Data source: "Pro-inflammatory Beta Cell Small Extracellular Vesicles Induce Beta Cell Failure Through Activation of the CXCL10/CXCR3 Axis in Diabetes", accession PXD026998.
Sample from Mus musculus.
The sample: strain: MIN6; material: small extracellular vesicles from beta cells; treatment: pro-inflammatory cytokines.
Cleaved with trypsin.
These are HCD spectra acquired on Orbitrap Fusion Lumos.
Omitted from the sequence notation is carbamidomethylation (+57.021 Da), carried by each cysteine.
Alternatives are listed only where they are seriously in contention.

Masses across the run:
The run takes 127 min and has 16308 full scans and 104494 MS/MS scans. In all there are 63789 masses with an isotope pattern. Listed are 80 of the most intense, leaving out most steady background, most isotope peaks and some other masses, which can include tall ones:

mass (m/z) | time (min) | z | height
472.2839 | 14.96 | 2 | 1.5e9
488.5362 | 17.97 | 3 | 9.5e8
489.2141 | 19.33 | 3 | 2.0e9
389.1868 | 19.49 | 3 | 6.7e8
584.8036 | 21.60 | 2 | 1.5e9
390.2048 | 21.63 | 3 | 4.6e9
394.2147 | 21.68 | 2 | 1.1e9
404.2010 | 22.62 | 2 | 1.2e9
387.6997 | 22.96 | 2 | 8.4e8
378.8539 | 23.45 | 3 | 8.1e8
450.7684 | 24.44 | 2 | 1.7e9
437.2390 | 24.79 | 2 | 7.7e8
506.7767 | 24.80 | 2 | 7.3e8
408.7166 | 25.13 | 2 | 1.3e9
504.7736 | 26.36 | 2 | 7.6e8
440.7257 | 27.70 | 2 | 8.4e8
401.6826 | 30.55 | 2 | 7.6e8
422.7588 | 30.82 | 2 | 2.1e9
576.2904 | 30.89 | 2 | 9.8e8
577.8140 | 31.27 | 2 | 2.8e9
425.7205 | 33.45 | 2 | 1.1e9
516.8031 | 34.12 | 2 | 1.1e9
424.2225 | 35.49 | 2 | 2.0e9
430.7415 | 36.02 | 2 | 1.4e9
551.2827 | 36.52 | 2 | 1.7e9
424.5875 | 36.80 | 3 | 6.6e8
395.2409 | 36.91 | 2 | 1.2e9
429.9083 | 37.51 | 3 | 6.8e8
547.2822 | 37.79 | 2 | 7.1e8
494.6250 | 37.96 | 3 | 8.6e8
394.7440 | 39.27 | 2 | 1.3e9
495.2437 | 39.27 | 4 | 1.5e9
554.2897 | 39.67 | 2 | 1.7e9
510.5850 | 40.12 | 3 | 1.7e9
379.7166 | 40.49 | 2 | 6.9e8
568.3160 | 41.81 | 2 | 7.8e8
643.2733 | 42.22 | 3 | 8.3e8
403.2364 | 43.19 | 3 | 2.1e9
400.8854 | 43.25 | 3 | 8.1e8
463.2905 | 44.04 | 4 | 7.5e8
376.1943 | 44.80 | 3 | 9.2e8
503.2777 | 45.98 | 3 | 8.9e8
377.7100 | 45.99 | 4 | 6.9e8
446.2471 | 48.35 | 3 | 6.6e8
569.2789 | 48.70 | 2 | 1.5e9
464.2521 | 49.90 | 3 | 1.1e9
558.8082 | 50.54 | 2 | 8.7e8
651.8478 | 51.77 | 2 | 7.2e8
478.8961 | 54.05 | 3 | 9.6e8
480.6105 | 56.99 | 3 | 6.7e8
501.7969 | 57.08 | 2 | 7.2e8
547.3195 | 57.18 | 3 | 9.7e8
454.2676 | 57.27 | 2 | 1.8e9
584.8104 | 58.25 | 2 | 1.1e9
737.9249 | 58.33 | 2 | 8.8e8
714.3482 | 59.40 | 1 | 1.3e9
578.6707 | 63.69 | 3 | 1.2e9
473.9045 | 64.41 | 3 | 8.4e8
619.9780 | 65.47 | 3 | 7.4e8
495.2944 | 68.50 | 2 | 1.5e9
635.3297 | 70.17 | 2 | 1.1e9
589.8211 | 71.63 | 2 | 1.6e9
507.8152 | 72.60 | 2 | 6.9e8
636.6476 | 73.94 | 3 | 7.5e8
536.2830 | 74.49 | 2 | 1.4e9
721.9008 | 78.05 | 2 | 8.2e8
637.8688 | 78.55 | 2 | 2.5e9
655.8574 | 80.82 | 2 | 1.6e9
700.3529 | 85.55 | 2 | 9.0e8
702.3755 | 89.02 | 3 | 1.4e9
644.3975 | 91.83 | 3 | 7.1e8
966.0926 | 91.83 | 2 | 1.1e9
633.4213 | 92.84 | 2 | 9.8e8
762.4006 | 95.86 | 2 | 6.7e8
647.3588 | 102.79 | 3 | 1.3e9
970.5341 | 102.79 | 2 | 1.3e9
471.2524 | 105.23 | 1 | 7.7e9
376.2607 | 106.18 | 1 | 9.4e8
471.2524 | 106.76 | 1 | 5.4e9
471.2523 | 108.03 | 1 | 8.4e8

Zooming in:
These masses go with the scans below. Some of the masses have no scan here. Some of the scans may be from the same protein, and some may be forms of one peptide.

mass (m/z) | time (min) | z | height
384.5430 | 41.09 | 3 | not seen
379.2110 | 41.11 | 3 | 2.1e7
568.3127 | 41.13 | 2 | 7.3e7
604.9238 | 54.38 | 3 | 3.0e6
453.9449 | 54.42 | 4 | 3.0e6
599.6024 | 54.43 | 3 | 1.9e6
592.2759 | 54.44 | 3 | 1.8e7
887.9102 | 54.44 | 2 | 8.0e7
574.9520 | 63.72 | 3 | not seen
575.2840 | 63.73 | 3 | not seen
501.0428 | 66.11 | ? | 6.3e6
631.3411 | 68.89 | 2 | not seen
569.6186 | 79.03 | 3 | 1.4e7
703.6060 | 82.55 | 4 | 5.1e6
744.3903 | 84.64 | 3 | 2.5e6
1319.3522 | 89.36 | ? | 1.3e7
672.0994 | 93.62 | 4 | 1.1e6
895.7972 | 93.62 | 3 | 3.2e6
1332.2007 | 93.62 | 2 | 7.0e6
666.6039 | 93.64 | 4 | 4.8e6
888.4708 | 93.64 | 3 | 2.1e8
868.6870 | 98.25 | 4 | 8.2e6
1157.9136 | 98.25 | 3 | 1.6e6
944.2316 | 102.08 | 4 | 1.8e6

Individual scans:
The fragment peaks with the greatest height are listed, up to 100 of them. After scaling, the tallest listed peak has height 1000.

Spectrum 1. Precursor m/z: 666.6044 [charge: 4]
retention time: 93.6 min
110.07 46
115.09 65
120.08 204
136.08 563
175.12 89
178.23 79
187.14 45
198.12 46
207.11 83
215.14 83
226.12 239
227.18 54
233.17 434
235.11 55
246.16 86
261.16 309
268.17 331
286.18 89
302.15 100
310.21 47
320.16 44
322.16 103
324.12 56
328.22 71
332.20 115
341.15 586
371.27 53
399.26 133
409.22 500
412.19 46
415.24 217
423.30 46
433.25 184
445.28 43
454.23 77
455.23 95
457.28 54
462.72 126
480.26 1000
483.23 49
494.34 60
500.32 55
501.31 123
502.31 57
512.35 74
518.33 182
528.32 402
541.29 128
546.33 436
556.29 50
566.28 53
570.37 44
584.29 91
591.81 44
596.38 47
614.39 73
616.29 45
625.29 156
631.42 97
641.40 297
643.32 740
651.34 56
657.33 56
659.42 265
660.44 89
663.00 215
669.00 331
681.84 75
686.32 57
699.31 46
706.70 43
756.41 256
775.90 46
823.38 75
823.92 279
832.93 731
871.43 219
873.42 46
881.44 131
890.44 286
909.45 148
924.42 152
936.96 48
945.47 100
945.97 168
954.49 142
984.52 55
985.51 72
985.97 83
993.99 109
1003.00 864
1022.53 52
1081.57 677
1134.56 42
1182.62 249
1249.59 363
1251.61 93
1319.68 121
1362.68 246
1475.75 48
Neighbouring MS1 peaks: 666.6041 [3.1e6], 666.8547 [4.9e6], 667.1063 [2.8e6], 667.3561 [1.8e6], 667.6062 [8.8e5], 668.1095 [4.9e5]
Assignments: 175.12 = y1; 246.16 = y2; 409.22 = y3; 480.26 = y4; 643.32 = y5; 322.16 = y5 2+; 756.41 = y6; 871.43 = y7; 984.52 = y8; 1081.57 = y9; 541.29 = y9 2+; 1182.62 = y10; 591.81 = y10 2+; 1319.68 = y11; 832.93 = y14 2+; 890.44 = y15 2+; 1003.00 = y17 2+; 669.00 = y17 3+; 706.70 = y18 3+; 261.16 = b2; 332.20 = b3; 433.25 = b4; 546.33 = b5; 659.42 = b6; 651.34 = y11-H2O 2+; 823.92 = y14-H2O 2+; 881.44 = y15-H2O 2+; 993.99 = y17-H2O 2+; 415.24 = b4-H2O; 528.32 = b5-H2O; 641.40 = b6-H2O; 233.17 = a2; 518.33 = a5; 631.42 = a6; 187.14 = internal-TL-CO; 198.12 = internal-PQ-CO; 207.11 = internal-YA-CO; 215.14 = internal-TL; 226.12 = internal-PQ; 227.18 = internal-LL; 235.11 = internal-YA; 268.17 = internal-ATL-H2O; 286.18 = internal-ATL; 302.15 = internal-FAT-H2O; 310.21 = internal-TLL-H2O; 320.16 = internal-FAT; 328.22 = internal-TLL; 341.15 = internal-PQD; 399.26 = internal-ATLL; 454.23 = internal-LPQD; 483.23 = internal-PTFH; 584.29 = internal-PTFHT; 686.32 = internal-PQDPTF; 110.07 = imm. H; 120.08 = imm. F; 136.08 = imm. Y
Sequence: LFATLLPQDPTFHTPLDLYAYAR
Conf.: confident
Source protein: Galectin-3-binding protein (Lgals3bp, Q07797)

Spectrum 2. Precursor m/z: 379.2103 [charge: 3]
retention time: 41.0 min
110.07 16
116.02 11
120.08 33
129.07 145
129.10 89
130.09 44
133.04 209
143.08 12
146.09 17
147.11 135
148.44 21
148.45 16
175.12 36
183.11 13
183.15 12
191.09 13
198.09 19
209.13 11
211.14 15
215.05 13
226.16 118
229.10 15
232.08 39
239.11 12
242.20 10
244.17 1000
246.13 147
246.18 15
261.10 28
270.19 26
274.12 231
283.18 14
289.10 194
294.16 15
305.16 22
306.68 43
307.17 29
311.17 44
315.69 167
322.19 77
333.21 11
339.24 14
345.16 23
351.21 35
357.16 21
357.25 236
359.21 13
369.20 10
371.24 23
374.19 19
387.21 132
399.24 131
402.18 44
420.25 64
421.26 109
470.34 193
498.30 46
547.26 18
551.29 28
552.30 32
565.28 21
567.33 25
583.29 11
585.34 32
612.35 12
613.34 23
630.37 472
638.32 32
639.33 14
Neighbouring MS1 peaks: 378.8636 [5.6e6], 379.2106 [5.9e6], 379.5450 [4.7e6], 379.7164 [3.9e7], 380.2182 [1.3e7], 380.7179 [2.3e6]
Assignments: 147.11 = y1; 246.18 = y2; 333.21 = y3; 420.25 = y4; 551.29 = y5; 638.32 = y6; 369.20 = y7 2+; 270.19 = b2; 399.24 = b3; 498.30 = b4; 585.34 = b5; 129.10 = y1-H2O; 130.09 = y1-NH3; 567.33 = b5-H2O; 242.20 = a2; 371.24 = a3
Sequence: RIEVSMSSVK
Conf.: probable
Source protein: Galectin-3-binding protein (Lgals3bp, Q07797)
Probably co-isolated: GVHTTSMVFR (3+), giving 175.12 = y1; 294.16 = b3; 322.19 = y2; 421.26 = y3; 552.30 = y4; 583.29 = b6; 639.33 = y5

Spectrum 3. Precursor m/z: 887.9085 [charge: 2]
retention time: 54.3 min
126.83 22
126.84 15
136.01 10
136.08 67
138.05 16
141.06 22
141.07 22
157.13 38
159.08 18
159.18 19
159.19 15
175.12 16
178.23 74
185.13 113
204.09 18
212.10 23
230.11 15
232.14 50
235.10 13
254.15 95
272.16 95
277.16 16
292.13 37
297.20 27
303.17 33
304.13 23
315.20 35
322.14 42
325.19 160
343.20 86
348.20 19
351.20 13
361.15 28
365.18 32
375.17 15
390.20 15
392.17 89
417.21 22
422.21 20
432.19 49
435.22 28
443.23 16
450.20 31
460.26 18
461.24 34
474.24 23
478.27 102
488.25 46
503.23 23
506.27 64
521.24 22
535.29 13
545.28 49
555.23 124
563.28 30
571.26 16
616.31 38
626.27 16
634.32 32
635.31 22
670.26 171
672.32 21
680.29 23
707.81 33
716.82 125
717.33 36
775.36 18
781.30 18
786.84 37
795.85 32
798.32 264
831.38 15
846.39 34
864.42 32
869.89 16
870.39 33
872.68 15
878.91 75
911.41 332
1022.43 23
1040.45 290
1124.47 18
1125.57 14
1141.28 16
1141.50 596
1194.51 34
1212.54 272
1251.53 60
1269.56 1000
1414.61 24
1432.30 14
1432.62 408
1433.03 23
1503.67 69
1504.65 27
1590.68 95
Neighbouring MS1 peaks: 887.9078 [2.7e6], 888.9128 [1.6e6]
Assignments: 175.12 = y1; 232.14 = y2; 392.17 = y3; 555.23 = y4; 670.26 = y5; 798.32 = y6; 911.41 = y7; 1040.45 = y8; 1141.50 = y9; 571.26 = y9 2+; 1212.54 = y10; 1269.56 = y11; 1432.62 = y12; 716.82 = y12 2+; 1503.67 = y13; 1590.68 = y14; 795.85 = y14 2+; 185.13 = b2; 272.16 = b3; 343.20 = b4; 506.27 = b5; 563.28 = b6; 634.32 = b7; 864.42 = b9; 781.30 = y6-NH3; 1022.43 = y8-H2O; 1124.47 = y9-NH3; 1194.51 = y10-H2O; 1251.53 = y11-H2O; 626.27 = y11-H2O 2+; 1414.61 = y12-H2O; 707.81 = y12-H2O 2+; 786.84 = y14-H2O 2+; 254.15 = b3-H2O; 325.19 = b4-H2O; 488.25 = b5-H2O; 545.28 = b6-H2O; 616.31 = b7-H2O; 846.39 = b9-H2O; 157.13 = a2; 315.20 = a4; 478.27 = a5; 535.29 = a6; 878.91 = parent-H2O 2+; 159.08 = internal-AS; 212.10 = internal-ASA-H2O; 230.11 = internal-ASA; 292.13 = internal-AYG; 304.13 = internal-SAY-H2O; 322.14 = internal-SAY; 136.08 = imm. Y
Sequence: LASAYGATELQDYCGR
Conf.: confident
Source protein: Galectin-3-binding protein (Lgals3bp, Q07797)

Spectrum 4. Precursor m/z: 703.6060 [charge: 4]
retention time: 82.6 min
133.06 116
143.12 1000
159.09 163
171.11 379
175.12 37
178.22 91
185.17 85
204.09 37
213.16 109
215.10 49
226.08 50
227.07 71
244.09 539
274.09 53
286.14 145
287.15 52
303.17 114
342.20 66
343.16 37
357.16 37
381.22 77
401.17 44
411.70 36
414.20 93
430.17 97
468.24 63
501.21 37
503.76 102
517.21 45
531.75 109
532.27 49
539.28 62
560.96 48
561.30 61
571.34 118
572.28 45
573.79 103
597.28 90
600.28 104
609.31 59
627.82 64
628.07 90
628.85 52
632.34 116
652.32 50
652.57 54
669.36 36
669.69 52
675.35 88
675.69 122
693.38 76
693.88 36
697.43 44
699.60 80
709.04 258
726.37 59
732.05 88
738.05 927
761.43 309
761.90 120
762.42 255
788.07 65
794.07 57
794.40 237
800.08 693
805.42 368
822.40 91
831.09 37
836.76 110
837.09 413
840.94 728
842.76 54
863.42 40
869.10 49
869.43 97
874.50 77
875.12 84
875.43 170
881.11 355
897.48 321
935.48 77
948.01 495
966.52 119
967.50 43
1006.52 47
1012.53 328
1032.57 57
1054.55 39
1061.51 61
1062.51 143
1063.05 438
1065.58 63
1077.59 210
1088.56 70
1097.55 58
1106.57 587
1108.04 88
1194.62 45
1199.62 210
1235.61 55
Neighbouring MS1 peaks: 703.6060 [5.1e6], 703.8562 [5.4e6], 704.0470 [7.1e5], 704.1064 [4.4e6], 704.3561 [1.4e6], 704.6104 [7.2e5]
Assignments: 175.12 = y1; 571.34 = y9 2+; 628.85 = y10 2+; 693.38 = y11 2+; 761.90 = y12 2+; 805.42 = y13 2+; 840.94 = y14 2+; 560.96 = y14 3+; 897.48 = y15 2+; 948.01 = y16 2+; 632.34 = y16 3+; 1012.53 = y17 2+; 675.35 = y17 3+; 1063.05 = y18 2+; 709.04 = y18 3+; 1106.57 = y19 2+; 738.05 = y19 3+; 1199.62 = y20 2+; 800.08 = y20 3+; 842.76 = y21 3+; 881.11 = y22 3+; 171.11 = b2; 286.14 = b3; 414.20 = b4; 600.28 = b5; 1054.55 = y18-NH3 2+; 1097.55 = y19-H2O 2+; 143.12 = a2; 572.28 = a5; 185.17 = internal-LV-CO; 213.16 = internal-LV; 215.10 = internal-VD; 244.09 = internal-DQ; 342.20 = internal-LVE; 343.16 = internal-VDQ; 430.17 = internal-DQW; 517.21 = internal-DQWS; 159.09 = imm. W; 561.30 = y14 3+ iso1; 675.69 = y17 3+ iso1
Sequence: AVDQWSTETIASHEDIERLVEQVR
Conf.: confident
Source protein: Galectin-3-binding protein (Lgals3bp, Q07797)
Probably co-isolated: RYAICSALAASALPALVM[Oxidation]SK (3+), giving 761.43 = y7; 822.40 = b7; 935.48 = b8; 1006.52 = b9

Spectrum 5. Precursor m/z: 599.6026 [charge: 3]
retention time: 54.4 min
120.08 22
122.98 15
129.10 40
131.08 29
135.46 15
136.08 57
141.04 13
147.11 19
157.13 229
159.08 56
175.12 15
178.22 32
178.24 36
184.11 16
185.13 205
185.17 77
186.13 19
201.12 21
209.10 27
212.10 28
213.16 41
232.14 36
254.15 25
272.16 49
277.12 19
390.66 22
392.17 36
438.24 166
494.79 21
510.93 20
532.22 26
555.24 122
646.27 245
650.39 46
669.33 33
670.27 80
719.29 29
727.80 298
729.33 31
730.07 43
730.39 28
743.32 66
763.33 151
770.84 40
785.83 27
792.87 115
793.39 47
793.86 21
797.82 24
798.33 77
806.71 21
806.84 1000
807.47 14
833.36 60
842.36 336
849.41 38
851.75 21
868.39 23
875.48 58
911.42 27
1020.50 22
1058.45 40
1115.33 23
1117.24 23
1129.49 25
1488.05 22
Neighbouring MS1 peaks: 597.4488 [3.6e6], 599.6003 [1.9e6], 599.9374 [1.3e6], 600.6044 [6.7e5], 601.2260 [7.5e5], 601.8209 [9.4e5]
Relative to scan 3, the neutral mass is about 21.98 Da heavier. Recurring here: that scan's b3, y1, y2, y3, y4, y5, y6 and y7. Moved by the same mass, divided by the ion's charge: that scan's y12 2+ to 727.80, y14 2+ to 806.84.
Assignments: 175.12 = y1; 232.14 = y2; 392.17 = y3; 555.24 = y4; 670.27 = y5; 798.33 = y6; 911.42 = y7; 646.27 = y11 2+; 727.80 = y12 2+; 763.33 = y13 2+; 806.84 = y14 2+; 842.36 = y15 2+; 185.13 = b2; 272.16 = b3; 390.66 = y6-H2O 2+; 719.29 = y12-NH3 2+; 797.82 = y14-H2O 2+; 833.36 = y15-H2O 2+; 254.15 = b3-H2O; 868.39 = b9-H2O; 157.13 = a2; 131.08 = internal-AS-CO; 159.08 = internal-AS; 136.08 = imm. Y
Sequence: LASAYGATELQDYCGR and a sodium ion in place of a proton (+21.982 Da), position not fixed by the fragments
Conf.: probable
Source protein: Galectin-3-binding protein (Lgals3bp, Q07797)

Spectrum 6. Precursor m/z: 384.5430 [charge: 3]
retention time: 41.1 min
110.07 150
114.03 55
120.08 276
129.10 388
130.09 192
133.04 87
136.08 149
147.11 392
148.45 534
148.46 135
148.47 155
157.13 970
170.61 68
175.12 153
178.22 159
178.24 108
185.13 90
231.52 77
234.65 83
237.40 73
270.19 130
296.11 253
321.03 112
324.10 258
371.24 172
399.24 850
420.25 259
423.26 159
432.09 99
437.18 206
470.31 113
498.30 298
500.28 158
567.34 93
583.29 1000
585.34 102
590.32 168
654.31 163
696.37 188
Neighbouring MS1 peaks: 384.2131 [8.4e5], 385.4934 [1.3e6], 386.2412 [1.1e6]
Compared with scan 2, this peptide measures about 16.00 Da heavier. Shared peaks include scan 2's b2, b3, b4, b5, y1 and y4. Moved by the same mass: that scan's y6 to 654.31.
Assignments: 147.11 = y1; 420.25 = y4; 654.31 = y6; 270.19 = b2; 399.24 = b3; 498.30 = b4; 585.34 = b5; 129.10 = y1-H2O; 130.09 = y1-NH3; 590.32 = y6-CH4SO; 371.24 = a3; 470.31 = a4
Sequence: RIEVSM[Oxidation]SSVK
Conf.: confident
Source protein: Galectin-3-binding protein (Lgals3bp, Q07797)

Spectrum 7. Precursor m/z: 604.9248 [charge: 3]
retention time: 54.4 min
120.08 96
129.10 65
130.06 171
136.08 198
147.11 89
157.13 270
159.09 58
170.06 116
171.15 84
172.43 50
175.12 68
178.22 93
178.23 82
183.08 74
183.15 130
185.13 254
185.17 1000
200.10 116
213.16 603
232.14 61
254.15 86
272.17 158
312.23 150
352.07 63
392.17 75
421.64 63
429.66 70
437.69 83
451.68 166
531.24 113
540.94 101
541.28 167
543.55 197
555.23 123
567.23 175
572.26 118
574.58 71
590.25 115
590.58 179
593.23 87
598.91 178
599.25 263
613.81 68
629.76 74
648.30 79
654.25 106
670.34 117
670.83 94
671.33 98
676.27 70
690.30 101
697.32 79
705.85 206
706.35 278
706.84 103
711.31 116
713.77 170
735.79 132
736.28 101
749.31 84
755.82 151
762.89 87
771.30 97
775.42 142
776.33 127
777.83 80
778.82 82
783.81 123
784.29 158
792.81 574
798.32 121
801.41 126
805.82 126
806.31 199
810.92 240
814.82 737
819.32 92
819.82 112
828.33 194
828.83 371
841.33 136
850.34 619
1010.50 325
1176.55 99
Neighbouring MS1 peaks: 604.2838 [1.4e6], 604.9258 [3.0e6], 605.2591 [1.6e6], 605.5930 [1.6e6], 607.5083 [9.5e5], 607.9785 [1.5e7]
Against scan 3, this peptide measures about 37.95 Da heavier. Shared peaks include scan 3's b2, y1, y2, y3, y4 and y6. Shifted by that mass, divided by the ion's charge: that scan's y12 2+ to 735.79, y14 2+ to 814.82.
Assignments: 175.12 = y1; 232.14 = y2; 392.17 = y3; 555.23 = y4; 798.32 = y6; 654.25 = y11 2+; 735.79 = y12 2+; 771.30 = y13 2+; 814.82 = y14 2+; 543.55 = y14 3+; 850.34 = y15 2+; 567.23 = y15 3+; 185.13 = b2; 805.82 = y14-H2O 2+; 806.31 = y14-NH3 2+; 841.33 = y15-H2O 2+; 254.15 = b3-H2O; 157.13 = a2; 598.91 = parent-H2O 3+; 599.25 = parent-NH3 3+; 136.08 = imm. Y
Sequence: LASAYGATELQDYCGR plus a calcium ion in place of two protons (+37.947 Da), site not determined
Conf.: probable
Source protein: Galectin-3-binding protein (Lgals3bp, Q07797)

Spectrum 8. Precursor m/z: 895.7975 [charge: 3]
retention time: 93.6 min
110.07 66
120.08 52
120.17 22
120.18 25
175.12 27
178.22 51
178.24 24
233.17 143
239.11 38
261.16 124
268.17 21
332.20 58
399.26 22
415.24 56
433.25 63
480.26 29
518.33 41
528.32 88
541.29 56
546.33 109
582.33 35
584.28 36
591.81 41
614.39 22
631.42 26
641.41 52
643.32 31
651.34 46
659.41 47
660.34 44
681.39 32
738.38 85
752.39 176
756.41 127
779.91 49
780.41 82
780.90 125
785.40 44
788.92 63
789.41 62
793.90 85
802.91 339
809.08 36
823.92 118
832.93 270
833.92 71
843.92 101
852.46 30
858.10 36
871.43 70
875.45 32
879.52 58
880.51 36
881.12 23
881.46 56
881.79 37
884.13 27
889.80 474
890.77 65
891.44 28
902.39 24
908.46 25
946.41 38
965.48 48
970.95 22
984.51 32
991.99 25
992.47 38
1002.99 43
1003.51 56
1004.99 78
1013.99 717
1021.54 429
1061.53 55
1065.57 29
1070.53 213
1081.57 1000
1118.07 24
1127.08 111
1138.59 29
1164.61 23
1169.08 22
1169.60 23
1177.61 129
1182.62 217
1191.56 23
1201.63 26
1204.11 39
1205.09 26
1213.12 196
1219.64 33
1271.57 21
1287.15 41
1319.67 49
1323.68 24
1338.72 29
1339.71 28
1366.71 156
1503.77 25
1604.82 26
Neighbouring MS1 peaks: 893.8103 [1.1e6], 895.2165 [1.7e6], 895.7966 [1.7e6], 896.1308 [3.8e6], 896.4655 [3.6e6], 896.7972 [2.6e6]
Relative to scan 1, the neutral mass is about 21.98 Da heavier. Shared peaks include that scan's y7, y8, y9, y9 2+, y10, y10 2+, y11 and y14 2+. Moved by the same mass, divided by the ion's charge: that scan's y17 2+ to 1013.99.
Assignments: 175.12 = y1; 480.26 = y4; 643.32 = y5; 756.41 = y6; 871.43 = y7; 984.51 = y8; 1081.57 = y9; 541.29 = y9 2+; 1182.62 = y10; 591.81 = y10 2+; 1319.67 = y11; 660.34 = y11 2+; 832.93 = y14 2+; 1013.99 = y17 2+; 1070.53 = y18 2+; 1127.08 = y19 2+; 1177.61 = y20 2+; 785.40 = y20 3+; 1213.12 = y21 2+; 809.08 = y21 3+; 858.10 = y22 3+; 261.16 = b2; 332.20 = b3; 433.25 = b4; 546.33 = b5; 659.41 = b6; 1021.54 = b9; 1219.64 = b11; 1366.71 = b12; 1503.77 = b13; 752.39 = b13 2+; 1604.82 = b14; 802.91 = b14 2+; 1164.61 = y10-H2O; 651.34 = y11-H2O 2+; 823.92 = y14-H2O 2+; 1004.99 = y17-H2O 2+; 1061.53 = y18-H2O 2+; 1118.07 = y19-H2O 2+; 1169.08 = y20-NH3 2+; 1204.11 = y21-H2O 2+; 415.24 = b4-H2O; 528.32 = b5-H2O; 641.41 = b6-H2O; 1201.63 = b11-H2O; 793.90 = b14-H2O 2+; 233.17 = a2; 518.33 = a5; 631.42 = a6; 1338.72 = a12; 889.80 = parent-H2O 3+; 584.28 = internal-PTFHT; 110.07 = imm. H; 120.08 = imm. F
Sequence: LFATLLPQDPTFHTPLDLYAYAR and a sodium ion in place of a proton (+21.982 Da), position not fixed by the fragments
Conf.: probable
Source protein: Galectin-3-binding protein (Lgals3bp, Q07797)

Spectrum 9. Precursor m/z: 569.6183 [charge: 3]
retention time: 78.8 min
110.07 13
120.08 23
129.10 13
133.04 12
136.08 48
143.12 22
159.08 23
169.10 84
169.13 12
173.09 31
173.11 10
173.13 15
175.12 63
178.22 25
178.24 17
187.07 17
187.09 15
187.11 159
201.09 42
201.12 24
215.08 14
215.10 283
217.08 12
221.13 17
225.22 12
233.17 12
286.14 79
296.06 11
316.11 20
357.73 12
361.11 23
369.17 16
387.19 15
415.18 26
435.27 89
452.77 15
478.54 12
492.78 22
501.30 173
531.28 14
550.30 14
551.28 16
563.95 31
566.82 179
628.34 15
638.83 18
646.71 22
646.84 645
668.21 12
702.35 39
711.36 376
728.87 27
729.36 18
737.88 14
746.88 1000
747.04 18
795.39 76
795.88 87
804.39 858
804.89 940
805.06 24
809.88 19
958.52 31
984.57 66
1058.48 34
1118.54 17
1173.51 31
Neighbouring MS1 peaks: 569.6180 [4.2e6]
Assignments: 175.12 = y1; 435.27 = y3; 550.30 = y4; 501.30 = y8 2+; 566.82 = y9 2+; 646.84 = y10 2+; 711.36 = y11 2+; 746.88 = y12 2+; 804.39 = y13 2+; 215.10 = b2; 286.14 = b3; 415.18 = b4; 984.57 = y8-NH3; 492.78 = y8-NH3 2+; 702.35 = y11-H2O 2+; 795.39 = y13-H2O 2+; 795.88 = y13-NH3 2+; 187.11 = a2; 387.19 = a4; 563.95 = parent-NH3 3+; 159.08 = internal-DA-CO; 173.09 = internal-AE-CO; 187.07 = internal-DA; 201.09 = internal-AE; 316.11 = internal-DAE; 120.08 = imm. F; 133.04 = imm. C(cam); 804.89 = y13 2+ iso1
Sequence: VDAECMPVVRDFLR
Conf.: confident
Source protein: Galectin-3-binding protein (Lgals3bp, Q07797)

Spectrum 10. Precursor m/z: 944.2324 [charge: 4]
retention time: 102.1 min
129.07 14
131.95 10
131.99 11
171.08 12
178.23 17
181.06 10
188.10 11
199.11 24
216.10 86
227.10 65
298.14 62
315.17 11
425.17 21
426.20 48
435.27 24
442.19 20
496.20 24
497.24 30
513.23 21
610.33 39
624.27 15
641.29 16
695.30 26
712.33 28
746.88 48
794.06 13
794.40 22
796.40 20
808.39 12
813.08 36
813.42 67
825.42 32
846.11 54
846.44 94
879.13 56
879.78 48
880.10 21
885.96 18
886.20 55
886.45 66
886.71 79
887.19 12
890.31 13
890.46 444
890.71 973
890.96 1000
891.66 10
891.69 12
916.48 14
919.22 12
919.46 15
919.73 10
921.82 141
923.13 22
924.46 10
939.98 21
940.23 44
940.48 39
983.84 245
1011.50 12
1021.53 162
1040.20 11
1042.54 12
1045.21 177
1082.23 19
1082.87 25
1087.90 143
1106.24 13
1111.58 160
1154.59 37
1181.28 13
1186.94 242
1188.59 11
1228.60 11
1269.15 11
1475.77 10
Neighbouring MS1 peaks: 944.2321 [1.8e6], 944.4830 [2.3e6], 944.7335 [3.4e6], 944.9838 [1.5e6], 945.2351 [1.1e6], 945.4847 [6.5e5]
Assignments: 435.27 = y3; 746.88 = y12 2+; 794.06 = y20 3+; 813.08 = y21 3+; 846.11 = y22 3+; 879.13 = y23 3+; 921.82 = y24 3+; 983.84 = y25 3+; 1021.53 = y26 3+; 1045.21 = y27 3+; 1087.90 = y28 3+; 1111.58 = y29 3+; 1154.59 = y30 3+; 1186.94 = y31 3+; 890.46 = y31 4+; 216.10 = b2; 442.19 = b4; 513.23 = b5; 641.29 = b6; 712.33 = b7; 825.42 = b8; 1011.50 = b9; 425.17 = b4-NH3; 496.20 = b5-NH3; 624.27 = b6-NH3; 695.30 = b7-NH3; 808.39 = b8-NH3; 188.10 = a2; 939.98 = parent-NH3 4+; 298.14 = internal-PEA; 426.20 = internal-PEAQ; 497.24 = internal-PEAQA; 610.33 = internal-PEAQAL; 794.40 = y20 3+ iso1; 813.42 = y21 3+ iso1; 846.44 = y22 3+ iso1; 890.71 = y31 4+ iso1; 890.96 = y31 4+ iso2; 940.23 = parent-NH3 4+ iso1; 940.48 = parent-NH3 4+ iso2
Sequence: TNPEAQALWQVVGSSVIMRVDAECMPVVRDFLR
Conf.: probable
Source protein: Galectin-3-binding protein (Lgals3bp, Q07797)

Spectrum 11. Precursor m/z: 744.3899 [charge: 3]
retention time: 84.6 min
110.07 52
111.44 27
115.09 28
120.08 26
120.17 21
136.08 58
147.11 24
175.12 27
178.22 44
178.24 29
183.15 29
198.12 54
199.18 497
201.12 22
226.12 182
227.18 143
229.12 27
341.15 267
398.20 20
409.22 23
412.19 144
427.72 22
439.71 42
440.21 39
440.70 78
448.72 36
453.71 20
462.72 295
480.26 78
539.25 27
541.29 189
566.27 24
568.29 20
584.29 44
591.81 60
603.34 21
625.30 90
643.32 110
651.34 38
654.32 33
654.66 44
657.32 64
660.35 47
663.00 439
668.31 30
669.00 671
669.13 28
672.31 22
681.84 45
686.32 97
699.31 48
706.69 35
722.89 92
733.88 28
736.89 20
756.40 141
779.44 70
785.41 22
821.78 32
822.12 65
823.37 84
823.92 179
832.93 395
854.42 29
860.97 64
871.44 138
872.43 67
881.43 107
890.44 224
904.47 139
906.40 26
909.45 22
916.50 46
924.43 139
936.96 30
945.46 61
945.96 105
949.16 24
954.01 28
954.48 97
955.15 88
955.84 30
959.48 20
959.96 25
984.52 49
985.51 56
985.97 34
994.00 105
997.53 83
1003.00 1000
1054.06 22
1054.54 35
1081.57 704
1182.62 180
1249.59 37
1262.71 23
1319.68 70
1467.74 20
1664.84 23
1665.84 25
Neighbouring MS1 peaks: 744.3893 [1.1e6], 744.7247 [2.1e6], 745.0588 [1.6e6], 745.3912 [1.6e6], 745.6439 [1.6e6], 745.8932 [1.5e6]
Against scan 1, the neutral mass is about 432.24 Da lighter. Recurring here: that scan's y10, y10 2+, y11, y14 2+, y15 2+, y17 2+, y17 3+ and y18 3+. Shifted by that mass: scan 1's b6 to 227.18 (b2 here).
Assignments: 175.12 = y1; 409.22 = y3; 480.26 = y4; 643.32 = y5; 756.40 = y6; 871.44 = y7; 984.52 = y8; 1081.57 = y9; 541.29 = y9 2+; 1182.62 = y10; 591.81 = y10 2+; 1319.68 = y11; 660.35 = y11 2+; 733.88 = y12 2+; 1664.84 = y14; 832.93 = y14 2+; 890.44 = y15 2+; 954.48 = y16 2+; 1003.00 = y17 2+; 669.00 = y17 3+; 706.69 = y18 3+; 227.18 = b2; 854.42 = y7-NH3; 651.34 = y11-H2O 2+; 823.92 = y14-H2O 2+; 881.43 = y15-H2O 2+; 945.46 = y16-H2O 2+; 945.96 = y16-NH3 2+; 994.00 = y17-H2O 2+; 199.18 = a2; 198.12 = internal-PQ-CO; 201.12 = internal-LD-CO; 226.12 = internal-PQ; 229.12 = internal-LD; 341.15 = internal-PQD; 539.25 = internal-PQDPT; 584.29 = internal-PTFHT; 686.32 = internal-PQDPTF; 110.07 = imm. H; 120.08 = imm. F; 136.08 = imm. Y; 1665.84 = y14 iso1
Sequence: LLPQDPTFHTPLDLYAYAR
Conf.: confident
Source protein: Galectin-3-binding protein (Lgals3bp, Q07797)

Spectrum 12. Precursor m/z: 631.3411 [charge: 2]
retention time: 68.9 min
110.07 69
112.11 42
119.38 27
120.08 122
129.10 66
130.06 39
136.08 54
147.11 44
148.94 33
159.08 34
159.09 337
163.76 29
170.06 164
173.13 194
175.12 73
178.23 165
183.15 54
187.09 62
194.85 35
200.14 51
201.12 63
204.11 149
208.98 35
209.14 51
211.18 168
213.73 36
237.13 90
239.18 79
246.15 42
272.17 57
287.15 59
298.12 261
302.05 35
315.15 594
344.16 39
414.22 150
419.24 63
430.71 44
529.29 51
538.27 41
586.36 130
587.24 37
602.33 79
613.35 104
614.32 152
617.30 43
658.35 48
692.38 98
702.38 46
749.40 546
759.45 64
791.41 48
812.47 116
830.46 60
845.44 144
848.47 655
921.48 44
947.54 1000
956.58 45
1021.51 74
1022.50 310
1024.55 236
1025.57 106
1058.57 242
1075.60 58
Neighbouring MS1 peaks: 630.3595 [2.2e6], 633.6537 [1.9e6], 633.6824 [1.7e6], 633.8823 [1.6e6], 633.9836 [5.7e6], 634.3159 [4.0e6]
Assignments: 175.12 = y1; 419.24 = y3; 692.38 = y6; 749.40 = y7; 848.47 = y8; 947.54 = y9; 1075.60 = y10; 315.15 = b2; 414.22 = b3; 830.46 = y8-H2O; 1058.57 = y10-NH3; 298.12 = b2-NH3; 287.15 = a2; 159.09 = imm. W
Sequence: WQVVGSSVIMR
Conf.: confident
Source protein: Galectin-3-binding protein (Lgals3bp, Q07797)

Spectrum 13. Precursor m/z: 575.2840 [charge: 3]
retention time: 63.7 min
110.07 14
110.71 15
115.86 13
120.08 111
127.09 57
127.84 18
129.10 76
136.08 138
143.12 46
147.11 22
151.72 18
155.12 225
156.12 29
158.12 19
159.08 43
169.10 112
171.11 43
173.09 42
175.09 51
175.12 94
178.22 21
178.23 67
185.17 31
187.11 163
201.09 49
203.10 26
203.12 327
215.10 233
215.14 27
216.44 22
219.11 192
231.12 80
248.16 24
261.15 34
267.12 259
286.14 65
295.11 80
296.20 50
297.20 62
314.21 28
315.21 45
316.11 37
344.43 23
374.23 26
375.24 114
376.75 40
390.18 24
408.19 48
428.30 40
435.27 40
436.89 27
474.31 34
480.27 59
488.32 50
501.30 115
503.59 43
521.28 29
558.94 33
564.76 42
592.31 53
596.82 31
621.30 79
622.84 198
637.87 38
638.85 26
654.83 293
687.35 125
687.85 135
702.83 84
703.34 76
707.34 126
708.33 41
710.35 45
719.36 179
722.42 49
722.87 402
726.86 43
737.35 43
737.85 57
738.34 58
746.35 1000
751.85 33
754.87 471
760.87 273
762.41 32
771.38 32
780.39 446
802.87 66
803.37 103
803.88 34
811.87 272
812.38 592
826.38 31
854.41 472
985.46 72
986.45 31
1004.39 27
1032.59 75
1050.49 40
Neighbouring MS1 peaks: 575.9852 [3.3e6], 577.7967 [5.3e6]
Assignments: 175.12 = y1; 435.27 = y3; 501.30 = y8 2+; 654.83 = y10 2+; 719.36 = y11 2+; 754.87 = y12 2+; 503.59 = y12 3+; 812.38 = y13 2+; 215.10 = b2; 286.14 = b3; 622.84 = y10-CH4SO 2+; 687.35 = y11-CH4SO 2+; 710.35 = y11-H2O 2+; 722.87 = y12-CH4SO 2+; 746.35 = y12-NH3 2+; 780.39 = y13-CH4SO 2+; 803.37 = y13-H2O 2+; 803.88 = y13-NH3 2+; 187.11 = a2; 296.20 = internal-PVV; 316.11 = internal-DAE; 120.08 = imm. F; 687.85 = y11-CH4SO 2+ iso1
Sequence: VDAECM[Oxidation]PVVRDFLR with an M+1 precursor
Conf.: confident
Source protein: Galectin-3-binding protein (Lgals3bp, Q07797)

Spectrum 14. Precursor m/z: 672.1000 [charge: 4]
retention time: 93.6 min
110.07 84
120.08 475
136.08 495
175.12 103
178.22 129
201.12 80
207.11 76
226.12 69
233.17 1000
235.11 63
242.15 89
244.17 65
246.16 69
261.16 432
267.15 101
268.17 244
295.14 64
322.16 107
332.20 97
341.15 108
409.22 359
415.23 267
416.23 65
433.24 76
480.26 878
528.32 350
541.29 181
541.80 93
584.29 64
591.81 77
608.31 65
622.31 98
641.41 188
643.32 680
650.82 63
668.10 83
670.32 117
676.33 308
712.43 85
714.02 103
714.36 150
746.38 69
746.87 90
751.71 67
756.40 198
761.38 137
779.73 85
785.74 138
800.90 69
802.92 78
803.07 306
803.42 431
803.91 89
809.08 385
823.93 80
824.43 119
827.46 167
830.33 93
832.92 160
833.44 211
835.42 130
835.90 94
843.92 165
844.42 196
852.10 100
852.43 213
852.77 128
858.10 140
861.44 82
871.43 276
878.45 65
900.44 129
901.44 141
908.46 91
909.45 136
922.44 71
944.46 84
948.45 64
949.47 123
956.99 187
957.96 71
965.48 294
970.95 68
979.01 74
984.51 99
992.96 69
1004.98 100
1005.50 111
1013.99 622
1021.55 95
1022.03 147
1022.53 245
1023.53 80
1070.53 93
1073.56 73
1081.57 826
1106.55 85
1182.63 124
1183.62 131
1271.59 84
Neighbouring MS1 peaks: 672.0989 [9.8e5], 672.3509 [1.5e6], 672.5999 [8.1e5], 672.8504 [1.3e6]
The same neutral mass as scan 8, in a different charge state and at about the same time. Shared peaks include scan 8's y9 2+, y10, y10 2+, y14 2+, y17 2+, y18 2+, y21 3+ and y22 3+.
Assignments: 175.12 = y1; 246.16 = y2; 409.22 = y3; 480.26 = y4; 643.32 = y5; 322.16 = y5 2+; 756.40 = y6; 871.43 = y7; 984.51 = y8; 1081.57 = y9; 541.29 = y9 2+; 1182.63 = y10; 591.81 = y10 2+; 832.92 = y14 2+; 901.44 = y15 2+; 1013.99 = y17 2+; 676.33 = y17 3+; 1070.53 = y18 2+; 714.02 = y18 3+; 751.71 = y19 3+; 809.08 = y21 3+; 858.10 = y22 3+; 261.16 = b2; 332.20 = b3; 433.24 = b4; 1021.55 = b9; 802.92 = b14 2+; 965.48 = b17 2+; 1022.03 = b18 2+; 823.93 = y14-H2O 2+; 824.43 = y14-NH3 2+; 1004.98 = y17-H2O 2+; 415.23 = b4-H2O; 528.32 = b5-H2O; 641.41 = b6-H2O; 956.99 = b17-NH3 2+; 233.17 = a2; 207.11 = internal-YA-CO; 226.12 = internal-PQ; 235.11 = internal-YA; 110.07 = imm. H; 120.08 = imm. F; 136.08 = imm. Y; 714.36 = y18 3+ iso1; 1022.53 = b18 2+ iso1; 1183.62 = y10 iso1
Sequence: LFATLLPQDPTFHTPLDLYAYAR + a sodium ion in place of a proton (+21.982 Da) (site open)
Conf.: probable
Source protein: Galectin-3-binding protein (Lgals3bp, Q07797)

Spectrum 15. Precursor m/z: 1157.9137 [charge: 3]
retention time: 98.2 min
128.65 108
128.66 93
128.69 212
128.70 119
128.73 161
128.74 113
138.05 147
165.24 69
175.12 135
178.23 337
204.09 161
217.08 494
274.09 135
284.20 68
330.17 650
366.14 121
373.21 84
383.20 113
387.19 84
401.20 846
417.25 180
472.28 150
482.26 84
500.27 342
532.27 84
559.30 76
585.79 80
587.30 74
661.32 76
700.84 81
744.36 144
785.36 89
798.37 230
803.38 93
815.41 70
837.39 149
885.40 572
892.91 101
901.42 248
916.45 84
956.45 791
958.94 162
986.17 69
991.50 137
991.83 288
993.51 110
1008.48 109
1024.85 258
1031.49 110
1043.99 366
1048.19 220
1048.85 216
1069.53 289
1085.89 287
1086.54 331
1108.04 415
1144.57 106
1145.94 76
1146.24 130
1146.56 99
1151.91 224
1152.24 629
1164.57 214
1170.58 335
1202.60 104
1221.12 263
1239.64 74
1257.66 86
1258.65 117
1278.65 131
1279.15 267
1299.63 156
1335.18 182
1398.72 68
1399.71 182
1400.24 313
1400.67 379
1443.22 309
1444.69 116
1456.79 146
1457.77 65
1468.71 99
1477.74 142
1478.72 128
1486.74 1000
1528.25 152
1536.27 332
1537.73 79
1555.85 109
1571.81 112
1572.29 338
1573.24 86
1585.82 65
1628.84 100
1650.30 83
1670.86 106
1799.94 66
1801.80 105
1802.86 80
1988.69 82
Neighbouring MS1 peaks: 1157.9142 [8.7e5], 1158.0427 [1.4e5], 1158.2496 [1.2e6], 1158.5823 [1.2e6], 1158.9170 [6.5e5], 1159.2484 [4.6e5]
Assignments: 175.12 = y1; 417.25 = y3; 532.27 = y4; 661.32 = y5; 798.37 = y6; 885.40 = y7; 956.45 = y8; 1069.53 = y9; 1170.58 = y10; 585.79 = y10 2+; 1299.63 = y11; 1400.67 = y12; 700.84 = y12 2+; 744.36 = y13 2+; 837.39 = y14 2+; 901.42 = y15 2+; 958.94 = y16 2+; 1008.48 = y17 2+; 1043.99 = y18 2+; 1108.04 = y19 2+; 1164.57 = y20 2+; 1221.12 = y21 2+; 1278.65 = y22 2+; 1335.18 = y23 2+; 1399.71 = y24 2+; 1443.22 = y25 2+; 1486.74 = y26 2+; 1536.27 = y27 2+; 1571.81 = y28 2+; 1048.19 = y28 3+; 1085.89 = y29 3+; 217.08 = b2; 330.17 = b3; 401.20 = b4; 500.27 = b5; 587.30 = b6; 803.38 = b8; 916.45 = b9; 1031.49 = b10; 1144.57 = b11; 1257.66 = b12; 1456.79 = b14; 1555.85 = b15; 1670.86 = b16; 1258.65 = b23 2+; 1528.25 = b28 2+; 892.91 = y15-NH3 2+; 1477.74 = y26-H2O 2+; 383.20 = b4-H2O; 482.26 = b5-H2O; 785.36 = b8-H2O; 1239.64 = b12-H2O; 373.21 = a4; 472.28 = a5; 1151.91 = parent-H2O 3+; 1152.24 = parent-NH3 3+; 284.20 = internal-LAV; 1279.15 = y22 2+ iso1
Sequence: SELAVSSELDLLKAVDQWSTETIASHEDIER
Conf.: confident
Source protein: Galectin-3-binding protein (Lgals3bp, Q07797)

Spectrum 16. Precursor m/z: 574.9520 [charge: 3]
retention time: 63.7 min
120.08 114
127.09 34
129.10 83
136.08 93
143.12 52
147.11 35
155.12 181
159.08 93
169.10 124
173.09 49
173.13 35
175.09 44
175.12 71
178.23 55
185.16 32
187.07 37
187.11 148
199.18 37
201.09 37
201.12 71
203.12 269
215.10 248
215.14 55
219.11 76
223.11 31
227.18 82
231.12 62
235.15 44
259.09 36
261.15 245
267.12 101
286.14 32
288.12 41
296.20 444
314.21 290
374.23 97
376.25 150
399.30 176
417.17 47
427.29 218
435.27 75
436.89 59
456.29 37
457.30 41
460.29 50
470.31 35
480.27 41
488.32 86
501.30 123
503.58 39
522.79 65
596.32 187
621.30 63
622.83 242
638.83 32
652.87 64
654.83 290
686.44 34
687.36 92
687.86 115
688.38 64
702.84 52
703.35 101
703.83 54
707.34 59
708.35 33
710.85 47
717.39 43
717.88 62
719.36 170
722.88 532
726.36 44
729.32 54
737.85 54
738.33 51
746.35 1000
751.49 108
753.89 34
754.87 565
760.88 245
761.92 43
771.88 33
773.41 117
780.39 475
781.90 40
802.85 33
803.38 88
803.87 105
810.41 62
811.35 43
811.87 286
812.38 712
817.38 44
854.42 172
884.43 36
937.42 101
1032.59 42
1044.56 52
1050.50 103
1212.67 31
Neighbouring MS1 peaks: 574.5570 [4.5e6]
Relative to scan 9, this peptide measures about 16.00 Da heavier. The peaks in common include that scan's b2, b3, y1, y3 and y8 2+. Moved by the same mass, divided by the ion's charge: that scan's y10 2+ to 654.83, y11 2+ to 719.36, y12 2+ to 754.87, y13 2+ to 812.38.
Assignments: 175.12 = y1; 435.27 = y3; 501.30 = y8 2+; 654.83 = y10 2+; 719.36 = y11 2+; 754.87 = y12 2+; 503.58 = y12 3+; 812.38 = y13 2+; 215.10 = b2; 286.14 = b3; 622.83 = y10-CH4SO 2+; 687.36 = y11-CH4SO 2+; 710.85 = y11-NH3 2+; 722.88 = y12-CH4SO 2+; 780.39 = y13-CH4SO 2+; 803.38 = y13-H2O 2+; 803.87 = y13-NH3 2+; 187.11 = a2; 296.20 = internal-PVV; 120.08 = imm. F; 687.86 = y11-CH4SO 2+ iso1
Sequence: VDAECM[Oxidation]PVVRDFLR
Conf.: confident
Source protein: Galectin-3-binding protein (Lgals3bp, Q07797)
Probably co-isolated: TGEEIFGTIGMRPNAK (3+), giving 147.11 = y1; 159.08 = b2; 288.12 = b3; 417.17 = b4; 773.41 = y7; 1044.56 = y10

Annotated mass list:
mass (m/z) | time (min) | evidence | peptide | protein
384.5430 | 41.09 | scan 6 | RIEVSM[Oxidation]SSVK | Lgals3bp
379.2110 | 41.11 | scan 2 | RIEVSMSSVK | Lgals3bp
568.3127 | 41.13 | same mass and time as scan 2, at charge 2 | RIEVSMSSVK | Lgals3bp
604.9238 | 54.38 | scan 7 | LASAYGATELQDYCGR and a calcium ion in place of two protons (+37.947 Da), position not fixed by the fragments | Lgals3bp
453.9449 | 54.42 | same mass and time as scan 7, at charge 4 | LASAYGATELQDYCGR and a calcium ion in place of two protons (+37.947 Da), position not fixed by the fragments | Lgals3bp
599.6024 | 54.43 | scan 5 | LASAYGATELQDYCGR, carrying a sodium ion in place of a proton (+21.982 Da) at an undetermined site | Lgals3bp
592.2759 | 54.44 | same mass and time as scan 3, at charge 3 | LASAYGATELQDYCGR | Lgals3bp
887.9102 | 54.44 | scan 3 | LASAYGATELQDYCGR | Lgals3bp
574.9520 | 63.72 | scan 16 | VDAECM[Oxidation]PVVRDFLR | Lgals3bp
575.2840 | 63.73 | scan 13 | VDAECM[Oxidation]PVVRDFLR with an M+1 precursor | Lgals3bp
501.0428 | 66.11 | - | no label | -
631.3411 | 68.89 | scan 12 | WQVVGSSVIMR | Lgals3bp
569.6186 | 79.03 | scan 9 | VDAECMPVVRDFLR | Lgals3bp
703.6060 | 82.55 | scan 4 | AVDQWSTETIASHEDIERLVEQVR | Lgals3bp
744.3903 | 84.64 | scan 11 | LLPQDPTFHTPLDLYAYAR | Lgals3bp
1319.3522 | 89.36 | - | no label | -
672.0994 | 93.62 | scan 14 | LFATLLPQDPTFHTPLDLYAYAR and a sodium ion in place of a proton (+21.982 Da), position not fixed by the fragments | Lgals3bp
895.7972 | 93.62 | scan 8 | LFATLLPQDPTFHTPLDLYAYAR, carrying a sodium ion in place of a proton (+21.982 Da) at an undetermined site | Lgals3bp
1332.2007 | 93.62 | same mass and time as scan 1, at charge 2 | LFATLLPQDPTFHTPLDLYAYAR | Lgals3bp
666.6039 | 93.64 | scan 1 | LFATLLPQDPTFHTPLDLYAYAR | Lgals3bp
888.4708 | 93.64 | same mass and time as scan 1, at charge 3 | LFATLLPQDPTFHTPLDLYAYAR | Lgals3bp
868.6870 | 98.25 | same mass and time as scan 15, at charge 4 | SELAVSSELDLLKAVDQWSTETIASHEDIER | Lgals3bp
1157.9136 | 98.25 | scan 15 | SELAVSSELDLLKAVDQWSTETIASHEDIER | Lgals3bp
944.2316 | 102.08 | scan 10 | TNPEAQALWQVVGSSVIMRVDAECMPVVRDFLR | Lgals3bp

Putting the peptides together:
- Scans 1, 2, 3, 4, 5, 6, 7, 8, 9, 10, 11, 12, 13, 14, 15 and 16: 9 peptides of Galectin-3-binding protein (Lgals3bp, Q07797). These scans cover residues 178-210, 216-225, 230-268 and 311-347 of its 577 residues.